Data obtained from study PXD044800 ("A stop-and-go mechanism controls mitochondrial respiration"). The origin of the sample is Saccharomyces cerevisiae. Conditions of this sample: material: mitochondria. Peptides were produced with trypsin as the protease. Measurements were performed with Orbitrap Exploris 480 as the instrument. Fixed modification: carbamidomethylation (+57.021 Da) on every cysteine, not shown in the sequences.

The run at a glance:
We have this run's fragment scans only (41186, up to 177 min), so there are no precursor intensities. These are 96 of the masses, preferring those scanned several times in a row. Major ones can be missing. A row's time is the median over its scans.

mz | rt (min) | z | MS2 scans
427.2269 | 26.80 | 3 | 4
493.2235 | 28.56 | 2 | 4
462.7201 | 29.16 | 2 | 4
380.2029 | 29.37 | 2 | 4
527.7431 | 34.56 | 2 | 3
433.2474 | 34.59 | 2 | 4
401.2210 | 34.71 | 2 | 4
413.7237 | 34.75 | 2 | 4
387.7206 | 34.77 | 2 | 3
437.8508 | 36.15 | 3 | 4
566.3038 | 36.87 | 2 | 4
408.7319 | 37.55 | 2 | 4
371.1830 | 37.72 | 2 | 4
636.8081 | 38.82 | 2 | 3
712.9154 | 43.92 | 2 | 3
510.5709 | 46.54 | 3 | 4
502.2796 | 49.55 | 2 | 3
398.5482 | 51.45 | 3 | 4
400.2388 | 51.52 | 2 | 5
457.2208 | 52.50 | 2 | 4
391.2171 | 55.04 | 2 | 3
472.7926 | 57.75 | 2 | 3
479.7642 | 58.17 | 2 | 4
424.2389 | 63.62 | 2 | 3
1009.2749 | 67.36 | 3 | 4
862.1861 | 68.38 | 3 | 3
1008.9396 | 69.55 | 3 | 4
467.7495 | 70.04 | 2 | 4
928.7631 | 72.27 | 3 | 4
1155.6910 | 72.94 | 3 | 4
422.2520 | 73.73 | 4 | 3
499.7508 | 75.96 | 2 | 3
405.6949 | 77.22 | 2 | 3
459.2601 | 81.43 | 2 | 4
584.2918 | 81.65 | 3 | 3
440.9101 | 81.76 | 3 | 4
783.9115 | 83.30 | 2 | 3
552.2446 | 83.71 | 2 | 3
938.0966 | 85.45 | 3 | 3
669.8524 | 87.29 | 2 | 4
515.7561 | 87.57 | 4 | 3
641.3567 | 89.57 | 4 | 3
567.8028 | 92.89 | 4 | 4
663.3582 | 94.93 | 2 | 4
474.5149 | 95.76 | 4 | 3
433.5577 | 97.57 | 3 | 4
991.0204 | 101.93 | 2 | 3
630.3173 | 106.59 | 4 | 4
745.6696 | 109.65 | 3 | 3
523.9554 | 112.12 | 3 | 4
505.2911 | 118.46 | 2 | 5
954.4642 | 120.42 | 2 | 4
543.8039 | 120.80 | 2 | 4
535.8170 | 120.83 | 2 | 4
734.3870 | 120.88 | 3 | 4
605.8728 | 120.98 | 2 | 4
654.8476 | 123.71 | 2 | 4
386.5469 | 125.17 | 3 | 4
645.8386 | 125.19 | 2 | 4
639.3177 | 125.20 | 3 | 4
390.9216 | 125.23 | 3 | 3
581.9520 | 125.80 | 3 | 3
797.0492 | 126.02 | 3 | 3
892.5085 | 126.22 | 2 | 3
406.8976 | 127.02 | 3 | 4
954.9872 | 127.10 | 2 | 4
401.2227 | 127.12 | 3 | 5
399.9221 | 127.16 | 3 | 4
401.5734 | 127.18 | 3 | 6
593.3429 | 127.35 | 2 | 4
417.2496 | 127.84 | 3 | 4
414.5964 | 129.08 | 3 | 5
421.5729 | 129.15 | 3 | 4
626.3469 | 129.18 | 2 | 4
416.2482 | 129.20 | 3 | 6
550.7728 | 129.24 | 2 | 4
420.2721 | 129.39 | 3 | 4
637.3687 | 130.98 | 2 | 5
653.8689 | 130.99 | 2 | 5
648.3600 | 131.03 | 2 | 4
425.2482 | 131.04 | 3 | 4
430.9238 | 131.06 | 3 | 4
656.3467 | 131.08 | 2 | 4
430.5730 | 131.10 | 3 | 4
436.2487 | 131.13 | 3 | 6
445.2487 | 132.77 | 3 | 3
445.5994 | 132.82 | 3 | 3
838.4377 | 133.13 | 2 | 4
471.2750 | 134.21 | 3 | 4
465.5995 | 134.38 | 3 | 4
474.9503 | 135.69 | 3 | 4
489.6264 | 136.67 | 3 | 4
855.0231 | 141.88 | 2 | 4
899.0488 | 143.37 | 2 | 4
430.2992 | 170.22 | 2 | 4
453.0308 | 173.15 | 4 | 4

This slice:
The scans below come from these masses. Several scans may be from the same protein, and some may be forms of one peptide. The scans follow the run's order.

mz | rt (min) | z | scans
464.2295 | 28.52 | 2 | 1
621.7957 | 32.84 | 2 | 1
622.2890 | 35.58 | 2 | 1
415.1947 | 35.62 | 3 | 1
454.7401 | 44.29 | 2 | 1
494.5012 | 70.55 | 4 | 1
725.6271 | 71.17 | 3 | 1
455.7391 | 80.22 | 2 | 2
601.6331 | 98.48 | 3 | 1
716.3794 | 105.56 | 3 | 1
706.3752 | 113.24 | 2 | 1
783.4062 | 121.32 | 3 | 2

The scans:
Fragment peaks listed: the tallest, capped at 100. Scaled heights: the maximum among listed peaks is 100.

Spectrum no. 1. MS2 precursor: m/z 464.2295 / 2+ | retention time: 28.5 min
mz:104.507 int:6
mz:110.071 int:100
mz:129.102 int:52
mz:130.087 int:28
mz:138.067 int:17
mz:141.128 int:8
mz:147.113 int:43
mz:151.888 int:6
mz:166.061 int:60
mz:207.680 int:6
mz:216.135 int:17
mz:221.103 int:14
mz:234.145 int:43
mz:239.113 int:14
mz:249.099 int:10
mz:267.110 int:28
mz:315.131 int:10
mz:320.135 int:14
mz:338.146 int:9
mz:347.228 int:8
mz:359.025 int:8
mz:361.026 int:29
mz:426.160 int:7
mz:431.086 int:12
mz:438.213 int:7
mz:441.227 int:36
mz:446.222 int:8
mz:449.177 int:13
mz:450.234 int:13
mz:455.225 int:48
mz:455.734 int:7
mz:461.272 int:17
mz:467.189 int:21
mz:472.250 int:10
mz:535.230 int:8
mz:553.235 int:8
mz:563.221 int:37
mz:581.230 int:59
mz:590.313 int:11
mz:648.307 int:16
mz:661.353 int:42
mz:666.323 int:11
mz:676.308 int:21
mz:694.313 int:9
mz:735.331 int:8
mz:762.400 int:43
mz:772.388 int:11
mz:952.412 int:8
Peaks accounted for: 147.113 is y1 +K, 234.145 is y2 +S, 347.228 is y3 +L, 461.272 is y4 +N, 590.313 is y5 +E, 661.353 is y6 +A, 762.400 is y7 +T, 166.061 is b1 +[Formyl]-H, 267.110 is b2 +T, 338.146 is b3 +A, 467.189 is b4 +E, 581.230 is b5 +N, 694.313 is b6 +L, 129.102 is y1-H2O, 130.087 is y1-NH3, 216.135 is y2-H2O, 249.099 is b2-H2O, 320.135 is b3-H2O, 449.177 is b4-H2O, 563.221 is b5-H2O, 676.308 is b6-H2O, 138.067 is a1, 239.113 is a2, 553.235 is a5, 666.323 is a6, 455.225 is prec-H2O^2, 315.131 is internal-AEN, 110.071 is Imm-H
Putative peptide: [Formyl]-HTAENLSK (90%)
From: Mitochondrial metalloendopeptidase OMA1 (OMA1, P36163)

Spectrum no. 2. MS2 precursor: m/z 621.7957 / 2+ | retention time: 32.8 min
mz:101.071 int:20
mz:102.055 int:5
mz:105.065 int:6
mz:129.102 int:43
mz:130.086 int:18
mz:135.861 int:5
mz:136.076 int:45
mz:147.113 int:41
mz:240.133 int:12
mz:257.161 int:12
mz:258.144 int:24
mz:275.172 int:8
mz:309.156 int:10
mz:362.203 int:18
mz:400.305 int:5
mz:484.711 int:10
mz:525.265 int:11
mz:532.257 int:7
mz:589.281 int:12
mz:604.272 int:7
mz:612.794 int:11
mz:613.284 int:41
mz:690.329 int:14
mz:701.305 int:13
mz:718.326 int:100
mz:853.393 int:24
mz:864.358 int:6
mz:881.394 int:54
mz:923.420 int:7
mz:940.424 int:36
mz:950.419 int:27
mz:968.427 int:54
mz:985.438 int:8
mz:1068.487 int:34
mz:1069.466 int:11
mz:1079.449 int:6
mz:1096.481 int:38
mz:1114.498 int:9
Peaks accounted for: 147.113 is y1 +K, 275.172 is y2 +Q, 362.203 is y3 +S, 525.265 is y4 +Y, 532.257 is b4, 589.281 is b5 +G, 718.326 is b6 +E, 881.394 is b7 +Y, 968.427 is b8 +S, 484.711 is b8^2, 1096.481 is b9 +Q, 129.102 is y1-H2O, 130.086 is y1-NH3, 257.161 is y2-H2O, 258.144 is y2-NH3, 1068.487 is y9-H2O, 1069.466 is y9-NH3, 701.305 is b6-NH3, 864.358 is b7-NH3, 950.419 is b8-H2O, 1079.449 is b9-NH3, 690.329 is a6, 853.393 is a7, 940.424 is a8, 612.794 is prec-H2O^2, 613.284 is prec-NH3^2, 101.071 is Imm-Q, 102.055 is Imm-E, 136.076 is Imm-Y
Putative peptide: RFNNGEYSQK (99%)
From: Mitochondrial metalloendopeptidase OMA1 (OMA1, P36163)

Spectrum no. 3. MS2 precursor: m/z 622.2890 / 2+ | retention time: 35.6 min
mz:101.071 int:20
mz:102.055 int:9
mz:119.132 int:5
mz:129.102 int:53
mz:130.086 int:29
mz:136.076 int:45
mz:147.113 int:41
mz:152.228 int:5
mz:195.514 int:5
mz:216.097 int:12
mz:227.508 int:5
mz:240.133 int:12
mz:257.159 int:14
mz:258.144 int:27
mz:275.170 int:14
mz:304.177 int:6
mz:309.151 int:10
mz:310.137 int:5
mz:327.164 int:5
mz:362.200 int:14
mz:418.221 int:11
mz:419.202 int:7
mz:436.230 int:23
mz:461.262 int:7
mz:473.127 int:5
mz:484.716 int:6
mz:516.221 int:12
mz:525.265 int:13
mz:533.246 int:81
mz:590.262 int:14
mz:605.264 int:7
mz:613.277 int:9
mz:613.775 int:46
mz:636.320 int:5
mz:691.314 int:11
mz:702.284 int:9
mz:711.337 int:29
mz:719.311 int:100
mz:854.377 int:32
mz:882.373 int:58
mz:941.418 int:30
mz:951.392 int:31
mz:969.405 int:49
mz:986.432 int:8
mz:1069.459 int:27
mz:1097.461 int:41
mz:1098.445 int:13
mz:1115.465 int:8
Compared with scan 2, the neutral mass is about 0.99 Da heavier. The peaks in common include that scan's y1, y2, y3 and y4. Moved by the same mass: that scan's b4 to 533.246, b5 to 590.262, b6 to 719.311, b7 to 882.373, b8 to 969.405.
Peaks accounted for: 147.113 is y1 +K, 275.170 is y2 +Q, 362.200 is y3 +S, 525.265 is y4 +Y, 711.337 is y6 +GE, 304.177 is b2 +RF, 418.221 is b3 +N, 533.246 is b4 +N[Deamidated], 590.262 is b5 +G, 719.311 is b6 +E, 882.373 is b7 +Y, 969.405 is b8 +S, 1097.461 is b9 +Q, 129.102 is y1-H2O, 130.086 is y1-NH3, 257.159 is y2-H2O, 258.144 is y2-NH3, 1069.459 is y9-H2O, 516.221 is b4-NH3, 702.284 is b6-NH3, 951.392 is b8-H2O, 691.314 is a6, 854.377 is a7, 613.277 is prec-H2O^2, 613.775 is prec-NH3^2, 216.097 is internal-SQ, 101.071 is Imm-Q, 102.055 is Imm-E, 136.076 is Imm-Y
Putative peptide: RFNN[Deamidated]GEYSQK (98%)
From: Mitochondrial metalloendopeptidase OMA1 (OMA1, P36163)

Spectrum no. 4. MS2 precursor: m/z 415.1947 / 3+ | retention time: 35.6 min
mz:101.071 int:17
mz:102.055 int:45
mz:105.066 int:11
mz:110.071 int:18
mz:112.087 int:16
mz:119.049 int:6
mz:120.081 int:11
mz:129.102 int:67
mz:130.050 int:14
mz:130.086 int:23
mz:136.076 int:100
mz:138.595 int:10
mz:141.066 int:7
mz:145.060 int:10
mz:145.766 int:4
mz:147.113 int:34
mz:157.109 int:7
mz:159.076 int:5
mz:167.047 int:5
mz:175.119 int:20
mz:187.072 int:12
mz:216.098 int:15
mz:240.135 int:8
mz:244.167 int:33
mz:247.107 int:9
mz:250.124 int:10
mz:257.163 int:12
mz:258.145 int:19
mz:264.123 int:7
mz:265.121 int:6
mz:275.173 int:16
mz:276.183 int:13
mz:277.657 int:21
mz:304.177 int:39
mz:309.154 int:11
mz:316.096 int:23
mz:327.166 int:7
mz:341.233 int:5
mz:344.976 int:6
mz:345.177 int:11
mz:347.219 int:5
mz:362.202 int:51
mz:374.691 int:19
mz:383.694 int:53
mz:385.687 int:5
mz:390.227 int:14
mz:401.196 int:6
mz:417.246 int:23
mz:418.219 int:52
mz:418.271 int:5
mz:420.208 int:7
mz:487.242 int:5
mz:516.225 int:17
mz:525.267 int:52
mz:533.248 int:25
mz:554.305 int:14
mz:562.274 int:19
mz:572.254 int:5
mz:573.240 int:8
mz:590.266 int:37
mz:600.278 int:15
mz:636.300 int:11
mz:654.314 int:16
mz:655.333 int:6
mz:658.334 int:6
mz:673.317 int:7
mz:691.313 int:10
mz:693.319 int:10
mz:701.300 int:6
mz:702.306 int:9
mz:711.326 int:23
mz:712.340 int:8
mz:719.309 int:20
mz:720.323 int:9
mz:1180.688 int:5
Same neutral mass as scan 3, at another charge and at about the same time. Shared peaks include scan 3's b4, b5, b6, y1, y2, y3, y4 and y6.
Peaks accounted for: 147.113 is y1 +K, 275.173 is y2 +Q, 362.202 is y3 +S, 525.267 is y4 +Y, 654.314 is y5 +E, 711.326 is y6 +G, 304.177 is b2 +RF, 418.219 is b3 +N, 533.248 is b4 +N[Deamidated], 590.266 is b5 +G, 719.309 is b6 +E, 129.102 is y1-H2O, 130.086 is y1-NH3, 257.163 is y2-H2O, 258.145 is y2-NH3, 345.177 is y3-NH3, 636.300 is y5-H2O, 693.319 is y6-H2O, 401.196 is b3-NH3, 516.225 is b4-NH3, 572.254 is b5-H2O, 573.240 is b5-NH3, 701.300 is b6-H2O, 276.183 is a2, 390.227 is a3, 562.274 is a5, 691.313 is a6, 159.076 is internal-GE-CO, 187.072 is internal-GE, 216.098 is internal-SQ, 101.071 is Imm-Q, 102.055 is Imm-E, 112.087 is Imm-R-NH3, 120.081 is Imm-F, 136.076 is Imm-Y
Putative peptide: RFNN[Deamidated]GEYSQK (98%)
From: Mitochondrial metalloendopeptidase OMA1 (OMA1, P36163)

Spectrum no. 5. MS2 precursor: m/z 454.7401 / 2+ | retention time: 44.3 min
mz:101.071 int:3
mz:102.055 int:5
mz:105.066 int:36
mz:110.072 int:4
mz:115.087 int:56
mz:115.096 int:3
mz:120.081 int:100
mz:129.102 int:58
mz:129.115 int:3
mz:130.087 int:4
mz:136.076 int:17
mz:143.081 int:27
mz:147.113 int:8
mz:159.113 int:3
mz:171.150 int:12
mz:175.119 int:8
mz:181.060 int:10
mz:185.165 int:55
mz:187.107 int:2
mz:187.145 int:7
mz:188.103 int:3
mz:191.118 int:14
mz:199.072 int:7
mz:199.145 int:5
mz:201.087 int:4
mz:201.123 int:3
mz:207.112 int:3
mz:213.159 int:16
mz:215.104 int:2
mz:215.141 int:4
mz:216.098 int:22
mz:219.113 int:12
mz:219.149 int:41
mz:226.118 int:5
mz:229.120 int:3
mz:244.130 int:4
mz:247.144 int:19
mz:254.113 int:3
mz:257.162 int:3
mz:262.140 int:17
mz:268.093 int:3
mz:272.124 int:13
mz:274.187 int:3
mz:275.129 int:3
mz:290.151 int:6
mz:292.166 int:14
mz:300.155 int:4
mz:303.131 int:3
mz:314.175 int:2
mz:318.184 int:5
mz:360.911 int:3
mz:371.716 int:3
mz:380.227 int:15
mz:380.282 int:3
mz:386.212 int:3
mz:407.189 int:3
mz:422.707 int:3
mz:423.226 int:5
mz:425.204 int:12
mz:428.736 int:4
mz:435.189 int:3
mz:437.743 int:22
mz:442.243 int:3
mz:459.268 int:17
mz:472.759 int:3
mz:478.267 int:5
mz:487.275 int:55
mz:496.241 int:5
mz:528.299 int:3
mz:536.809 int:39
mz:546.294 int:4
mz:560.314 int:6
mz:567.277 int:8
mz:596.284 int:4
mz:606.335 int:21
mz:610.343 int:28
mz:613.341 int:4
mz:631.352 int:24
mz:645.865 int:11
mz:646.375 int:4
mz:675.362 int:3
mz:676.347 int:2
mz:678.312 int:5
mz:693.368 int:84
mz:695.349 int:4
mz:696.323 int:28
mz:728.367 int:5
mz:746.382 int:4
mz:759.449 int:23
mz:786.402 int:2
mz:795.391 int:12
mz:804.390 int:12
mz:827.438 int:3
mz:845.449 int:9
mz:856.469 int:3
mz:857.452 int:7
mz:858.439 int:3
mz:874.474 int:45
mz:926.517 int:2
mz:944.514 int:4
Peaks accounted for: 262.140 is y2 +KD, 425.204 is y3 +Y, 496.241 is y4 +A, 567.277 is y5 +A, 696.323 is y6 +E, 795.391 is y7 +V, 213.159 is b2 +IV, 244.130 is y2-H2O, 407.189 is y3-H2O, 678.312 is y6-H2O, 185.165 is a2, 102.055 is Imm-E, 136.076 is Imm-Y
Putative peptide: IVEAAYKD (90%)
From: Mitochondrial metalloendopeptidase OMA1 (OMA1, P36163)

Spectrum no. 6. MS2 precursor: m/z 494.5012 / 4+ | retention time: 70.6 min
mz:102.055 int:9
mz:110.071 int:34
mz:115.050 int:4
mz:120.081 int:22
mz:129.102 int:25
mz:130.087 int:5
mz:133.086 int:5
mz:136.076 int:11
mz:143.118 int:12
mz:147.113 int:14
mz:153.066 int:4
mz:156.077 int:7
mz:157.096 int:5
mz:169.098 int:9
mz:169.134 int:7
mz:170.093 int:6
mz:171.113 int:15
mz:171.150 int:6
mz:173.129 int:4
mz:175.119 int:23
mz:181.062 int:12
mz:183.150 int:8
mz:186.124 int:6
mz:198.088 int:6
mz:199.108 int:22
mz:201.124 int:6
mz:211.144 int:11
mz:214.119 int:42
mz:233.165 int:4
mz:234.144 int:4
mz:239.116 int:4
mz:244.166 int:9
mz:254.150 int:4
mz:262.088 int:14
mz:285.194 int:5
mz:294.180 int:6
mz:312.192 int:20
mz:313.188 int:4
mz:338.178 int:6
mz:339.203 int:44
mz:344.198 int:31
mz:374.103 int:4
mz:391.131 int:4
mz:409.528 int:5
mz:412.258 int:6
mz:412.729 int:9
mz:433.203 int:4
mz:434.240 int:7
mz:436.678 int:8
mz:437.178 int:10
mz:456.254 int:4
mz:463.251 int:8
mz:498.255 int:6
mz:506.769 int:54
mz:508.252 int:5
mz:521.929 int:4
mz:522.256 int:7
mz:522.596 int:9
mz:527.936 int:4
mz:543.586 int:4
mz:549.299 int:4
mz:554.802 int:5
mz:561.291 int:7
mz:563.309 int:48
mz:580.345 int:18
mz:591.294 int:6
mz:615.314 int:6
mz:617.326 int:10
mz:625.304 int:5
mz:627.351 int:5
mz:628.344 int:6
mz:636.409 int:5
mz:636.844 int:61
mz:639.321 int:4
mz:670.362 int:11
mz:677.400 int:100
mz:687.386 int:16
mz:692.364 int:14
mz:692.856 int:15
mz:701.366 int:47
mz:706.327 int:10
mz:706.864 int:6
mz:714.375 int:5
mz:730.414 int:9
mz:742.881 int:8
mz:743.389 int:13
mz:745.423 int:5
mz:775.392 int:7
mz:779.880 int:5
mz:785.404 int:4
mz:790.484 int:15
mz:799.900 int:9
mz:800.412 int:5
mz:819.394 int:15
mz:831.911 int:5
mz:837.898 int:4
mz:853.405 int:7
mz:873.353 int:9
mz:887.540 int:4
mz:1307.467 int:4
Peaks accounted for: 175.119 is y1 +R, 687.386 is y6, 344.198 is y6^2, 412.729 is y7^2 +H, 463.251 is y8^2 +T, 506.769 is y9^2 +S, 338.178 is y9^3, 563.309 is y10^2 +L, 636.844 is y11^2 +F, 701.366 is y12^2 +E, 831.911 is y14^2 +NM[Oxidation], 115.050 is b2 +GG, 214.119 is b3 +V, 313.188 is b4 +V, 670.362 is y6-NH3, 498.255 is y9-NH3^2, 554.802 is y10-NH3^2, 692.364 is y12-H2O^2, 692.856 is y12-NH3^2, 799.900 is y14-CH4SO^2, 186.124 is a3, 285.194 is a4, 391.131 is internal-NM[Oxidation]E, 102.055 is Imm-E, 110.071 is Imm-H, 120.081 is Imm-F
Putative peptide: GGVVNM[Oxidation]EFLSTHPASTRR (99%)
From: Mitochondrial metalloendopeptidase OMA1 (OMA1, P36163)

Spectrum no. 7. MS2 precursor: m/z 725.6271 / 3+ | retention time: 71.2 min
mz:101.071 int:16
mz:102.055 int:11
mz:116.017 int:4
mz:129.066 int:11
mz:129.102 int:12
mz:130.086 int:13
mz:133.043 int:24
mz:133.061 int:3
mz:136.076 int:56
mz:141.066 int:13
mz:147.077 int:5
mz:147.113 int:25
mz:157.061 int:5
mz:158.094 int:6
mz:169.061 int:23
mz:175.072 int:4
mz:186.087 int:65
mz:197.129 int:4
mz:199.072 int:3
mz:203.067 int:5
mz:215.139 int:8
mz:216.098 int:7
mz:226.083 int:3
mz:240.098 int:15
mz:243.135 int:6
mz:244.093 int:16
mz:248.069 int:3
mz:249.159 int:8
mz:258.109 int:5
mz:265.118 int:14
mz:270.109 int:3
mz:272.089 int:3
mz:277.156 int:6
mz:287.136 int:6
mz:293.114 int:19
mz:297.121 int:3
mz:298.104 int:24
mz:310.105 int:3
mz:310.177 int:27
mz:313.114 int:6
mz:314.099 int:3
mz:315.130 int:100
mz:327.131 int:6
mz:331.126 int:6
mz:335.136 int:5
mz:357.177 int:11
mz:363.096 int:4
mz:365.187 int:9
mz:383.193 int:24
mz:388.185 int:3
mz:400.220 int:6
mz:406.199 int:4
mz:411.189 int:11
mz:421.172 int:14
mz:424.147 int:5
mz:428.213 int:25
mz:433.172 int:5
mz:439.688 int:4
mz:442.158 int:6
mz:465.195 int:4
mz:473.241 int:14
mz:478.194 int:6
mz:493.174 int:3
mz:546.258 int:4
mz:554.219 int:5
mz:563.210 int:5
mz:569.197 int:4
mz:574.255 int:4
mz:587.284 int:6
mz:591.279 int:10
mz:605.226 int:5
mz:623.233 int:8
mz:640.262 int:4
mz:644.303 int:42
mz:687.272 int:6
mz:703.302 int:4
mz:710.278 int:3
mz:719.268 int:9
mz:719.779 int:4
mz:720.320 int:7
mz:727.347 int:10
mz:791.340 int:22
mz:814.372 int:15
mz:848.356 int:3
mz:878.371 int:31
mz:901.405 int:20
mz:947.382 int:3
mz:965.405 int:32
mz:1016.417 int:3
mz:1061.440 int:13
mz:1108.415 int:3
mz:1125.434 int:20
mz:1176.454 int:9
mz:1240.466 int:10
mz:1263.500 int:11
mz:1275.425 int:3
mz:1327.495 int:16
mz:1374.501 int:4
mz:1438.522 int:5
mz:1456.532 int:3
Peaks accounted for: 147.113 is y1 +K, 310.177 is y2 +Y, 473.241 is y3 +Y, 587.284 is y4 +N, 644.303 is y5 +G, 791.340 is y6 +M[Oxidation], 878.371 is y7 +S, 439.688 is y7^2, 965.405 is y8 +S, 1125.434 is y9 +C, 1240.466 is y10 +D, 1327.495 is y11 +S, 186.087 is b2 +AN, 315.130 is b3 +E, 428.213 is b4 +I, 591.279 is b5 +Y, 720.320 is b6 +E, 129.102 is y1-H2O, 130.086 is y1-NH3, 147.077 is y2-NH3^2, 727.347 is y6-CH4SO, 814.372 is y7-CH4SO, 901.405 is y8-CH4SO, 1061.440 is y9-CH4SO, 1108.415 is y9-NH3, 554.219 is y9-H2O^2, 1263.500 is y11-CH4SO, 1438.522 is y12-NH3, 719.268 is y12-H2O^2, 169.061 is b2-NH3, 297.121 is b3-H2O, 298.104 is b3-NH3, 411.189 is b4-NH3, 574.255 is b5-NH3, 158.094 is a2, 287.136 is a3, 400.220 is a4, 157.061 is internal-SS-H2O, 175.072 is internal-SS, 203.067 is internal-SD, 215.139 is internal-EI-CO, 216.098 is internal-QS, 226.083 is internal-NE-H2O, 240.098 is internal-EQ-H2O, 243.135 is internal-EI, 244.093 is internal-NE, 248.069 is internal-CS, 249.159 is internal-IY-CO, 258.109 is internal-EQ, 265.118 is internal-YE-CO, 277.156 is internal-IY, 293.114 is internal-YE, 313.114 is internal-QSD-H2O, 331.126 is internal-QSD, 335.136 is internal-GNY, 357.177 is internal-NEI, 363.096 is internal-SDC, 388.185 is internal-EIY-H2O, 406.199 is internal-EIY, 421.172 is internal-YEQ, 101.071 is Imm-Q, 102.055 is Imm-E, 133.043 is Imm-C(cam), 136.076 is Imm-Y
Putative peptide: ANEIYEQSDCSSM[Oxidation]GNYYK (99%)
From: Mitochondrial metalloendopeptidase OMA1 (OMA1, P36163)

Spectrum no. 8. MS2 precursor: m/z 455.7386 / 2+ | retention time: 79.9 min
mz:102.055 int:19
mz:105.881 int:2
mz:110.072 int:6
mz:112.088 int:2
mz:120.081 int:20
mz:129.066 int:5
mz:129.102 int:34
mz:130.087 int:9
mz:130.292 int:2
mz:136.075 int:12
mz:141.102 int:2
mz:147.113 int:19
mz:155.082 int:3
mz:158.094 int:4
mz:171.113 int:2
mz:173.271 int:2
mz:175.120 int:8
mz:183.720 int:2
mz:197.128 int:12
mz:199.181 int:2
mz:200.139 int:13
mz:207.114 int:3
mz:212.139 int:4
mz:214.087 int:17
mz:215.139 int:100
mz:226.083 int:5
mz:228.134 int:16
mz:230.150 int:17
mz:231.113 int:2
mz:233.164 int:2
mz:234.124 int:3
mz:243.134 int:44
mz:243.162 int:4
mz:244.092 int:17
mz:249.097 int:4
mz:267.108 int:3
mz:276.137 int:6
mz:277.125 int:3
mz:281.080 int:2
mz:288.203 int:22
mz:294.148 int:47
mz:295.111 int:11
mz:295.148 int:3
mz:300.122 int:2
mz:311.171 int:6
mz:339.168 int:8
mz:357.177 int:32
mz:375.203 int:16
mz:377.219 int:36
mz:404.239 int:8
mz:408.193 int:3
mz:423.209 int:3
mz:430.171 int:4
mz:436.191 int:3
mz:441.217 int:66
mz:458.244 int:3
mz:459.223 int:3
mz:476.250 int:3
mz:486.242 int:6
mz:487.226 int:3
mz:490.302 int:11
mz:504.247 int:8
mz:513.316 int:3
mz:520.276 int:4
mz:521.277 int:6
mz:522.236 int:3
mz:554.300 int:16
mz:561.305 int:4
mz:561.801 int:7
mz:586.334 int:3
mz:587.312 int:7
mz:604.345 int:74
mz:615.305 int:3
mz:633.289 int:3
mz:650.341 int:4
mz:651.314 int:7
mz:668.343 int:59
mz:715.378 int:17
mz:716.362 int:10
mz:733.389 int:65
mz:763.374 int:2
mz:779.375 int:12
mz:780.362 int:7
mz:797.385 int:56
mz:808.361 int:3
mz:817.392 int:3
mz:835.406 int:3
Peaks accounted for: 147.113 is y1 +K, 294.148 is y2 +M[Oxidation], 441.217 is y3 +F, 554.300 is y4 +I, 668.343 is y5 +N, 797.385 is y6 +E, 243.134 is b2 +IE, 357.177 is b3 +N, 129.102 is y1-H2O, 130.087 is y1-NH3, 230.150 is y2-CH4SO, 276.137 is y2-H2O, 277.125 is y2-NH3, 377.219 is y3-CH4SO, 423.209 is y3-H2O, 490.302 is y4-CH4SO, 604.345 is y5-CH4SO, 651.314 is y5-NH3, 733.389 is y6-CH4SO, 779.375 is y6-H2O, 780.362 is y6-NH3, 339.168 is b3-H2O, 215.139 is a2, 200.139 is internal-NI-CO, 226.083 is internal-EN-H2O, 228.134 is internal-NI, 244.092 is internal-EN, 295.111 is internal-FM[Oxidation], 375.203 is internal-NIF, 408.193 is internal-IFM[Oxidation], 504.247 is internal-ENIF, 522.236 is internal-NIFM[Oxidation], 102.055 is Imm-E, 120.081 is Imm-F
Putative peptide: IENIFM[Oxidation]K (99%)
From: Mitochondrial metalloendopeptidase OMA1 (OMA1, P36163)

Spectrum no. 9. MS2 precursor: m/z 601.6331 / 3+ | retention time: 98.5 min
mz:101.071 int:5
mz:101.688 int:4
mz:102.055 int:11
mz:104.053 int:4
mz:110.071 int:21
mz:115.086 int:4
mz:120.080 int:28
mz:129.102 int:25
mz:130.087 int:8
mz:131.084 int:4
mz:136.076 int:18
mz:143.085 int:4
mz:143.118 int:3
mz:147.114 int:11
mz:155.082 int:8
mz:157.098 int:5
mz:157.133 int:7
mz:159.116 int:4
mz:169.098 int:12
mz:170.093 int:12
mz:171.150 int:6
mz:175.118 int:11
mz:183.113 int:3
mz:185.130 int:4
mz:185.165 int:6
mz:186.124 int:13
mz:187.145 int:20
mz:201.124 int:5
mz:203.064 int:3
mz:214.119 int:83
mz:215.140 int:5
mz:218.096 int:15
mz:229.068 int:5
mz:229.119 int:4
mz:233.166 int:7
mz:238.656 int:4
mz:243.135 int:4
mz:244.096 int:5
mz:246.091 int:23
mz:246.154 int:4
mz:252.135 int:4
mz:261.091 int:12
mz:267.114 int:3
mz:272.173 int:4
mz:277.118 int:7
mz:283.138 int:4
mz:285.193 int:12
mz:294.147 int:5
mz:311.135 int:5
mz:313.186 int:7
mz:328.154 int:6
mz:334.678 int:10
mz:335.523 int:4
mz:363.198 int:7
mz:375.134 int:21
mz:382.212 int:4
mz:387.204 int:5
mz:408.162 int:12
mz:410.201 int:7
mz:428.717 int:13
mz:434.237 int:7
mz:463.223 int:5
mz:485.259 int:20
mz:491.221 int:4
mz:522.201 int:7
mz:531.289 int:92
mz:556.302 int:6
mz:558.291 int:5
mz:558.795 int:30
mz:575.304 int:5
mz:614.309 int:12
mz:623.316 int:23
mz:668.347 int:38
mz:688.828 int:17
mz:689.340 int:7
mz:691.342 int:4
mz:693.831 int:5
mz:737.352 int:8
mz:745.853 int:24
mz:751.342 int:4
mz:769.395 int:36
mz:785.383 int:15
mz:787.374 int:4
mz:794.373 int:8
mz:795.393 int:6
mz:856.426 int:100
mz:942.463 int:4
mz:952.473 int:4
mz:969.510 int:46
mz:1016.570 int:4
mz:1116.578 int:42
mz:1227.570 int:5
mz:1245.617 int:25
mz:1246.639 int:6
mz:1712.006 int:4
Relative to scan 6, this peptide measures about 172.10 Da lighter. Recurring here: scan 6's b3, b4 and y1. Moved by the same mass, divided by the ion's charge: that scan's y14^2 to 745.853 (y13^2 here).
Peaks accounted for: 175.118 is y1 +R, 363.198 is y3 +ST, 434.237 is y4 +A, 531.289 is y5 +P, 668.347 is y6 +H, 334.678 is y6^2, 769.395 is y7 +T, 856.426 is y8 +S, 428.717 is y8^2, 969.510 is y9 +L, 485.259 is y9^2, 1116.578 is y10 +F, 558.795 is y10^2, 1245.617 is y11 +E, 623.316 is y11^2, 688.828 is y12^2 +M, 745.853 is y13^2 +N, 795.393 is y14^2 +V, 214.119 is b3 +GGV, 313.186 is b4 +V, 614.309 is y11-H2O^2, 410.201 is b5-NH3, 186.124 is a3, 285.193 is a4, 129.102 is internal-GV-CO, 157.098 is internal-GV, 169.098 is internal-PA, 183.113 is internal-LS-H2O, 201.124 is internal-LS, 218.096 is internal-NM-CO, 246.091 is internal-NM, 261.091 is internal-ME, 277.118 is internal-EF, 375.134 is internal-NME, 408.162 is internal-MEF, 522.201 is internal-NMEF, 102.055 is Imm-E, 104.053 is Imm-M, 110.071 is Imm-H, 120.080 is Imm-F
Putative peptide: GGVVNMEFLSTHPASTR (99%)
From: Mitochondrial metalloendopeptidase OMA1 (OMA1, P36163)

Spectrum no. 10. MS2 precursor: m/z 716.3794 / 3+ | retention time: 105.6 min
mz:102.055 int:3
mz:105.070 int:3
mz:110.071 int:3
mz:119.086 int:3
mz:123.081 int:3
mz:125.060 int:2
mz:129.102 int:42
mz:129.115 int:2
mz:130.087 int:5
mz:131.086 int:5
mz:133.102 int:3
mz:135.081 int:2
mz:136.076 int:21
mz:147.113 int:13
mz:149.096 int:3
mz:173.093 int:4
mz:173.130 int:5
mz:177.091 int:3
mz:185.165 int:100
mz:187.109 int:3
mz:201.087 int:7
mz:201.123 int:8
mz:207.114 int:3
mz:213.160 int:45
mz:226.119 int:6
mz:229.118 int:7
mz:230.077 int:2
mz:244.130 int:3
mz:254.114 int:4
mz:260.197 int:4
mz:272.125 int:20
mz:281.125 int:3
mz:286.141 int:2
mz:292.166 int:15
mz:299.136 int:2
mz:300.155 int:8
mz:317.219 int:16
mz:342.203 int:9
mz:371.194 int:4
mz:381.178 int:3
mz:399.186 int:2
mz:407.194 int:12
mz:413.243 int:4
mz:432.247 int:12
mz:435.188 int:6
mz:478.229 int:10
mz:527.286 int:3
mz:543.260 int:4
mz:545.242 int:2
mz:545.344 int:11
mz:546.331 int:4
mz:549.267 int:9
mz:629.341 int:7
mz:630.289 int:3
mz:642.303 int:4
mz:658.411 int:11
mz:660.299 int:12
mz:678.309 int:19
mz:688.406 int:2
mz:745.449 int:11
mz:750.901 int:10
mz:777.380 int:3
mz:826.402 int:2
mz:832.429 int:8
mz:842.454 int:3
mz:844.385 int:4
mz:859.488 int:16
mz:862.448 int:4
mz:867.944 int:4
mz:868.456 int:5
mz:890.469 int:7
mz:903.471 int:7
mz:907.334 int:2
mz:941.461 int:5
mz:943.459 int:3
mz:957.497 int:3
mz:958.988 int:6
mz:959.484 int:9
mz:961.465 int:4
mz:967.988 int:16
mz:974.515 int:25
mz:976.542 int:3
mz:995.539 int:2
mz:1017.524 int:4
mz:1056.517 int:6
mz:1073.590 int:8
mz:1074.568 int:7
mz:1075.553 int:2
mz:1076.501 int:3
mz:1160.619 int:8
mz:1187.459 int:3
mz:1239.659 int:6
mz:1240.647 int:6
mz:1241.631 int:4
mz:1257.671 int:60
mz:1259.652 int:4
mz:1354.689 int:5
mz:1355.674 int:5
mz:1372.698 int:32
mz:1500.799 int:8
Peaks accounted for: 147.113 is y1 +K, 260.197 is y2 +I, 317.219 is y3 +G, 432.247 is y4 +D, 658.411 is y6 +LL, 745.449 is y7 +S, 859.488 is y8 +N, 974.515 is y9 +D, 1073.590 is y10 +V, 1160.619 is y11 +S, 1257.671 is y12 +P, 629.341 is y12^2, 1372.698 is y13 +D, 1500.799 is y14 +K, 750.901 is y14^2, 832.429 is y15^2 +Y, 867.944 is y16^2 +A, 903.471 is y17^2 +A, 967.988 is y18^2 +E, 1017.524 is y19^2 +V, 213.160 is b2 +IV, 342.203 is b3 +E, 413.243 is b4 +A, 890.469 is b8, 129.102 is y1-H2O, 130.087 is y1-NH3, 842.454 is y8-NH3, 957.497 is y9-NH3, 1239.659 is y12-H2O, 1240.647 is y12-NH3, 1354.689 is y13-H2O, 1355.674 is y13-NH3, 958.988 is y18-H2O^2, 959.484 is y18-NH3^2, 185.165 is a2, 173.093 is internal-EA-CO, 173.130 is internal-SL-CO, 187.109 is internal-SV, 201.087 is internal-EA, 201.123 is internal-SL, 229.118 is internal-VE, 230.077 is internal-DN, 244.130 is internal-KD, 254.114 is internal-EAA-H2O, 272.125 is internal-EAA, 286.141 is internal-LDG, 292.166 is internal-YK, 300.155 is internal-VEA, 371.194 is internal-VEAA, 399.186 is internal-DPSV, 407.194 is internal-YKD, 435.188 is internal-EAAY, 478.229 is internal-AYKD, 102.055 is Imm-E, 136.076 is Imm-Y
Putative peptide: IVEAAYKDPSVDNSLLDGIK (99%)
From: Mitochondrial metalloendopeptidase OMA1 (OMA1, P36163)

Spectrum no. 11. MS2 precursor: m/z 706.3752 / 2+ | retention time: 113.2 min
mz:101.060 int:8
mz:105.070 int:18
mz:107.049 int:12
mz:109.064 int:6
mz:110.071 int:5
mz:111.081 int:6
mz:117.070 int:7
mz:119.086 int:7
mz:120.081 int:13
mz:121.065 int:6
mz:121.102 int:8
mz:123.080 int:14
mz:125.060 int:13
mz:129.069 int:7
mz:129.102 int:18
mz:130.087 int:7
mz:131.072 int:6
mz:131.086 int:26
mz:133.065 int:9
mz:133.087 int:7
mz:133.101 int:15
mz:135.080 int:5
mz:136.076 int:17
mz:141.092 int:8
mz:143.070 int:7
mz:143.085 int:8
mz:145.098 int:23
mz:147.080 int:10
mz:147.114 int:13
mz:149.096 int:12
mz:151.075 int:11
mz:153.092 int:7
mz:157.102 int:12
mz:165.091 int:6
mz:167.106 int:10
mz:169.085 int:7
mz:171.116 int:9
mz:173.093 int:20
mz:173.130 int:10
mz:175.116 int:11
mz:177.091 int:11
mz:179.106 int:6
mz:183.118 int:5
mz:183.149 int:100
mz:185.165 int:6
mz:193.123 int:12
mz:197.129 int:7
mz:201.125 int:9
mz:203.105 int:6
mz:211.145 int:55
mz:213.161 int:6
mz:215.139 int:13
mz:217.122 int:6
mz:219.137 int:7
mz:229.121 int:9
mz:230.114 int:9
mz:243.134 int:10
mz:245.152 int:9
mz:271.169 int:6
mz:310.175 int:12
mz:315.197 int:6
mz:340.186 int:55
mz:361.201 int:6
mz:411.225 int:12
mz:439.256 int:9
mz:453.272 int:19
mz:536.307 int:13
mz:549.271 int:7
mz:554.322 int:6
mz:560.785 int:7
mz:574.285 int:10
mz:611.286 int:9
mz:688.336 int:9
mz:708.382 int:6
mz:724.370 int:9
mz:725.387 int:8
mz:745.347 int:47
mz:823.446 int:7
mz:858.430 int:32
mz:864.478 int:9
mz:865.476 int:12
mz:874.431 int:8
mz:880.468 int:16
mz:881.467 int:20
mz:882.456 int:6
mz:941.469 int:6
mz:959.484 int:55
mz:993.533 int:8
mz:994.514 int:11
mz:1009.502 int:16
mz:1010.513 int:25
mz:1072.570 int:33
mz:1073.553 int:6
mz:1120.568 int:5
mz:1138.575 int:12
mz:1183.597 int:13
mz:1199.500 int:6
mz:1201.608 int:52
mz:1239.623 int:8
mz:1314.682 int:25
Peaks accounted for: 147.114 is y1 +K, 310.175 is y2 +Y, 411.225 is y3 +T, 574.285 is y4 +Y, 688.336 is y5 +N, 745.347 is y6 +G, 858.430 is y7 +I, 959.484 is y8 +T, 1072.570 is y9 +L, 1201.608 is y10 +E, 1314.682 is y11 +L, 211.145 is b2 +PL, 340.186 is b3 +E, 453.272 is b4 +L, 554.322 is b5 +T, 129.102 is y1-H2O, 130.087 is y1-NH3, 941.469 is y8-H2O, 1183.597 is y10-H2O, 536.307 is b5-H2O, 183.149 is a2, 197.129 is internal-LT-H2O, 215.139 is internal-LT, 243.134 is internal-LE, 136.076 is Imm-Y
Putative peptide: PLELTIGNYTYK (99%)
From: Mitochondrial metalloendopeptidase OMA1 (OMA1, P36163)

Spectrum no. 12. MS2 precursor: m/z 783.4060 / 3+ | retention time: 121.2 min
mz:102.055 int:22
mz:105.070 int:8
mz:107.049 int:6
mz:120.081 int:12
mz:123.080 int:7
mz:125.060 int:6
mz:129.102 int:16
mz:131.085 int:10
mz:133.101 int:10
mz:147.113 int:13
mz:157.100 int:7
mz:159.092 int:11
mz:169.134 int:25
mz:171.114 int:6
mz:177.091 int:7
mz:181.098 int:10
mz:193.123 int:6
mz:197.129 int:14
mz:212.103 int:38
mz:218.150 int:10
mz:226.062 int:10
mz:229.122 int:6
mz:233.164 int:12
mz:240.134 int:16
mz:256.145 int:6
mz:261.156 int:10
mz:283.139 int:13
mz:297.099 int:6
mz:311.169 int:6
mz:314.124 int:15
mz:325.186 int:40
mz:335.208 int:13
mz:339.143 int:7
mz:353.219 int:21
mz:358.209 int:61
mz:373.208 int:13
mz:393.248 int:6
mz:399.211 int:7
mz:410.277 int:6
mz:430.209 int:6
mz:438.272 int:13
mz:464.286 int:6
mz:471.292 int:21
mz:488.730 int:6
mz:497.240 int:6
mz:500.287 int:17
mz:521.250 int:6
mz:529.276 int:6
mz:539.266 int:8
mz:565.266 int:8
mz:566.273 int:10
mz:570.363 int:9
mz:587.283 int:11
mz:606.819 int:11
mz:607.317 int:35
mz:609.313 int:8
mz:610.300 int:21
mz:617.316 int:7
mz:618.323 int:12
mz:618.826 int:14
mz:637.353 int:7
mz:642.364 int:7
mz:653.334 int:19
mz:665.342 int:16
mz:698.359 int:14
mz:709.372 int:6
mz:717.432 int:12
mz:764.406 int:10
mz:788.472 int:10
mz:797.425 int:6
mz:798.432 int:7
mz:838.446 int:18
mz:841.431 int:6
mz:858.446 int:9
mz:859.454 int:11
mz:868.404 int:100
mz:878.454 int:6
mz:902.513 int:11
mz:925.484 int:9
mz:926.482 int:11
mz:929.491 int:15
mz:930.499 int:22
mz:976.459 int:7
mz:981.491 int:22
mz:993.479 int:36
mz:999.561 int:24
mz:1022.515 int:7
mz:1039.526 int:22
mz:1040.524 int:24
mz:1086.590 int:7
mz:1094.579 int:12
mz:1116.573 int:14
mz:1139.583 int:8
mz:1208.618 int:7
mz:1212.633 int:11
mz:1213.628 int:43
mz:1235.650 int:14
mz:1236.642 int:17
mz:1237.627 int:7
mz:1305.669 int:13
Peaks accounted for: 147.113 is y1 +K, 261.156 is y3 +GG, 358.209 is y4 +P, 471.292 is y5 +L, 570.363 is y6 +V, 717.432 is y7 +F, 788.472 is y8 +A, 902.513 is y9 +N, 999.561 is y10 +P, 500.287 is y10^2, 1086.590 is y11 +S, 566.273 is b4, 665.342 is b5 +V, 764.406 is b6 +V, 878.454 is b7 +N, 993.479 is b8 +D, 497.240 is b8^2, 129.102 is y1-H2O, 976.459 is b8-NH3, 488.730 is b8-NH3^2, 587.283 is b10-H2O^2, 212.103 is internal-PGG, 283.139 is internal-PNA, 325.186 is internal-LPGG, 430.209 is internal-PNAF, 529.276 is internal-PNAFV, 642.364 is internal-PNAFVL, 102.055 is Imm-E, 120.081 is Imm-F, 159.092 is Imm-W
Putative peptide: WEIHVVNDPTASPNAFVLPGGK (99%)
From: Mitochondrial metalloendopeptidase OMA1 (OMA1, P36163)
Further peaks fit a co-eluting peptide: LFPNLLPSTYESGK (2+), giving 868.404 is y8, 981.491 is y9, 1094.579 is y10, 1208.618 is y11, 1305.669 is y12

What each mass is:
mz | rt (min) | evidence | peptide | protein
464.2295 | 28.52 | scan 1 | [Formyl]-HTAENLSK | OMA1
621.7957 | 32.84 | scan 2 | RFNNGEYSQK | OMA1
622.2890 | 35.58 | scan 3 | RFNN[Deamidated]GEYSQK | OMA1
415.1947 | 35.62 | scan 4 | RFNN[Deamidated]GEYSQK | OMA1
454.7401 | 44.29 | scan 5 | IVEAAYKD | OMA1
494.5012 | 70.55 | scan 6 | GGVVNM[Oxidation]EFLSTHPASTRR | OMA1
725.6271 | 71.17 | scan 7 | ANEIYEQSDCSSM[Oxidation]GNYYK | OMA1
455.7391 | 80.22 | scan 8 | IENIFM[Oxidation]K | OMA1
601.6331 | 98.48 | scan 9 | GGVVNMEFLSTHPASTR | OMA1
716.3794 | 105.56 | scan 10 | IVEAAYKDPSVDNSLLDGIK | OMA1
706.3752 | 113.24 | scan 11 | PLELTIGNYTYK | OMA1
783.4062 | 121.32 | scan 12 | WEIHVVNDPTASPNAFVLPGGK | OMA1

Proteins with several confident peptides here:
- Scans 1, 2, 3, 4, 5, 6, 7, 8, 9, 10, 11 and 12: 10 peptides of Mitochondrial metalloendopeptidase OMA1 (OMA1, P36163). These scans cover residues 43-52, 100-111, 132-180, 212-219, 295-312 and 323-340 of its 345 residues.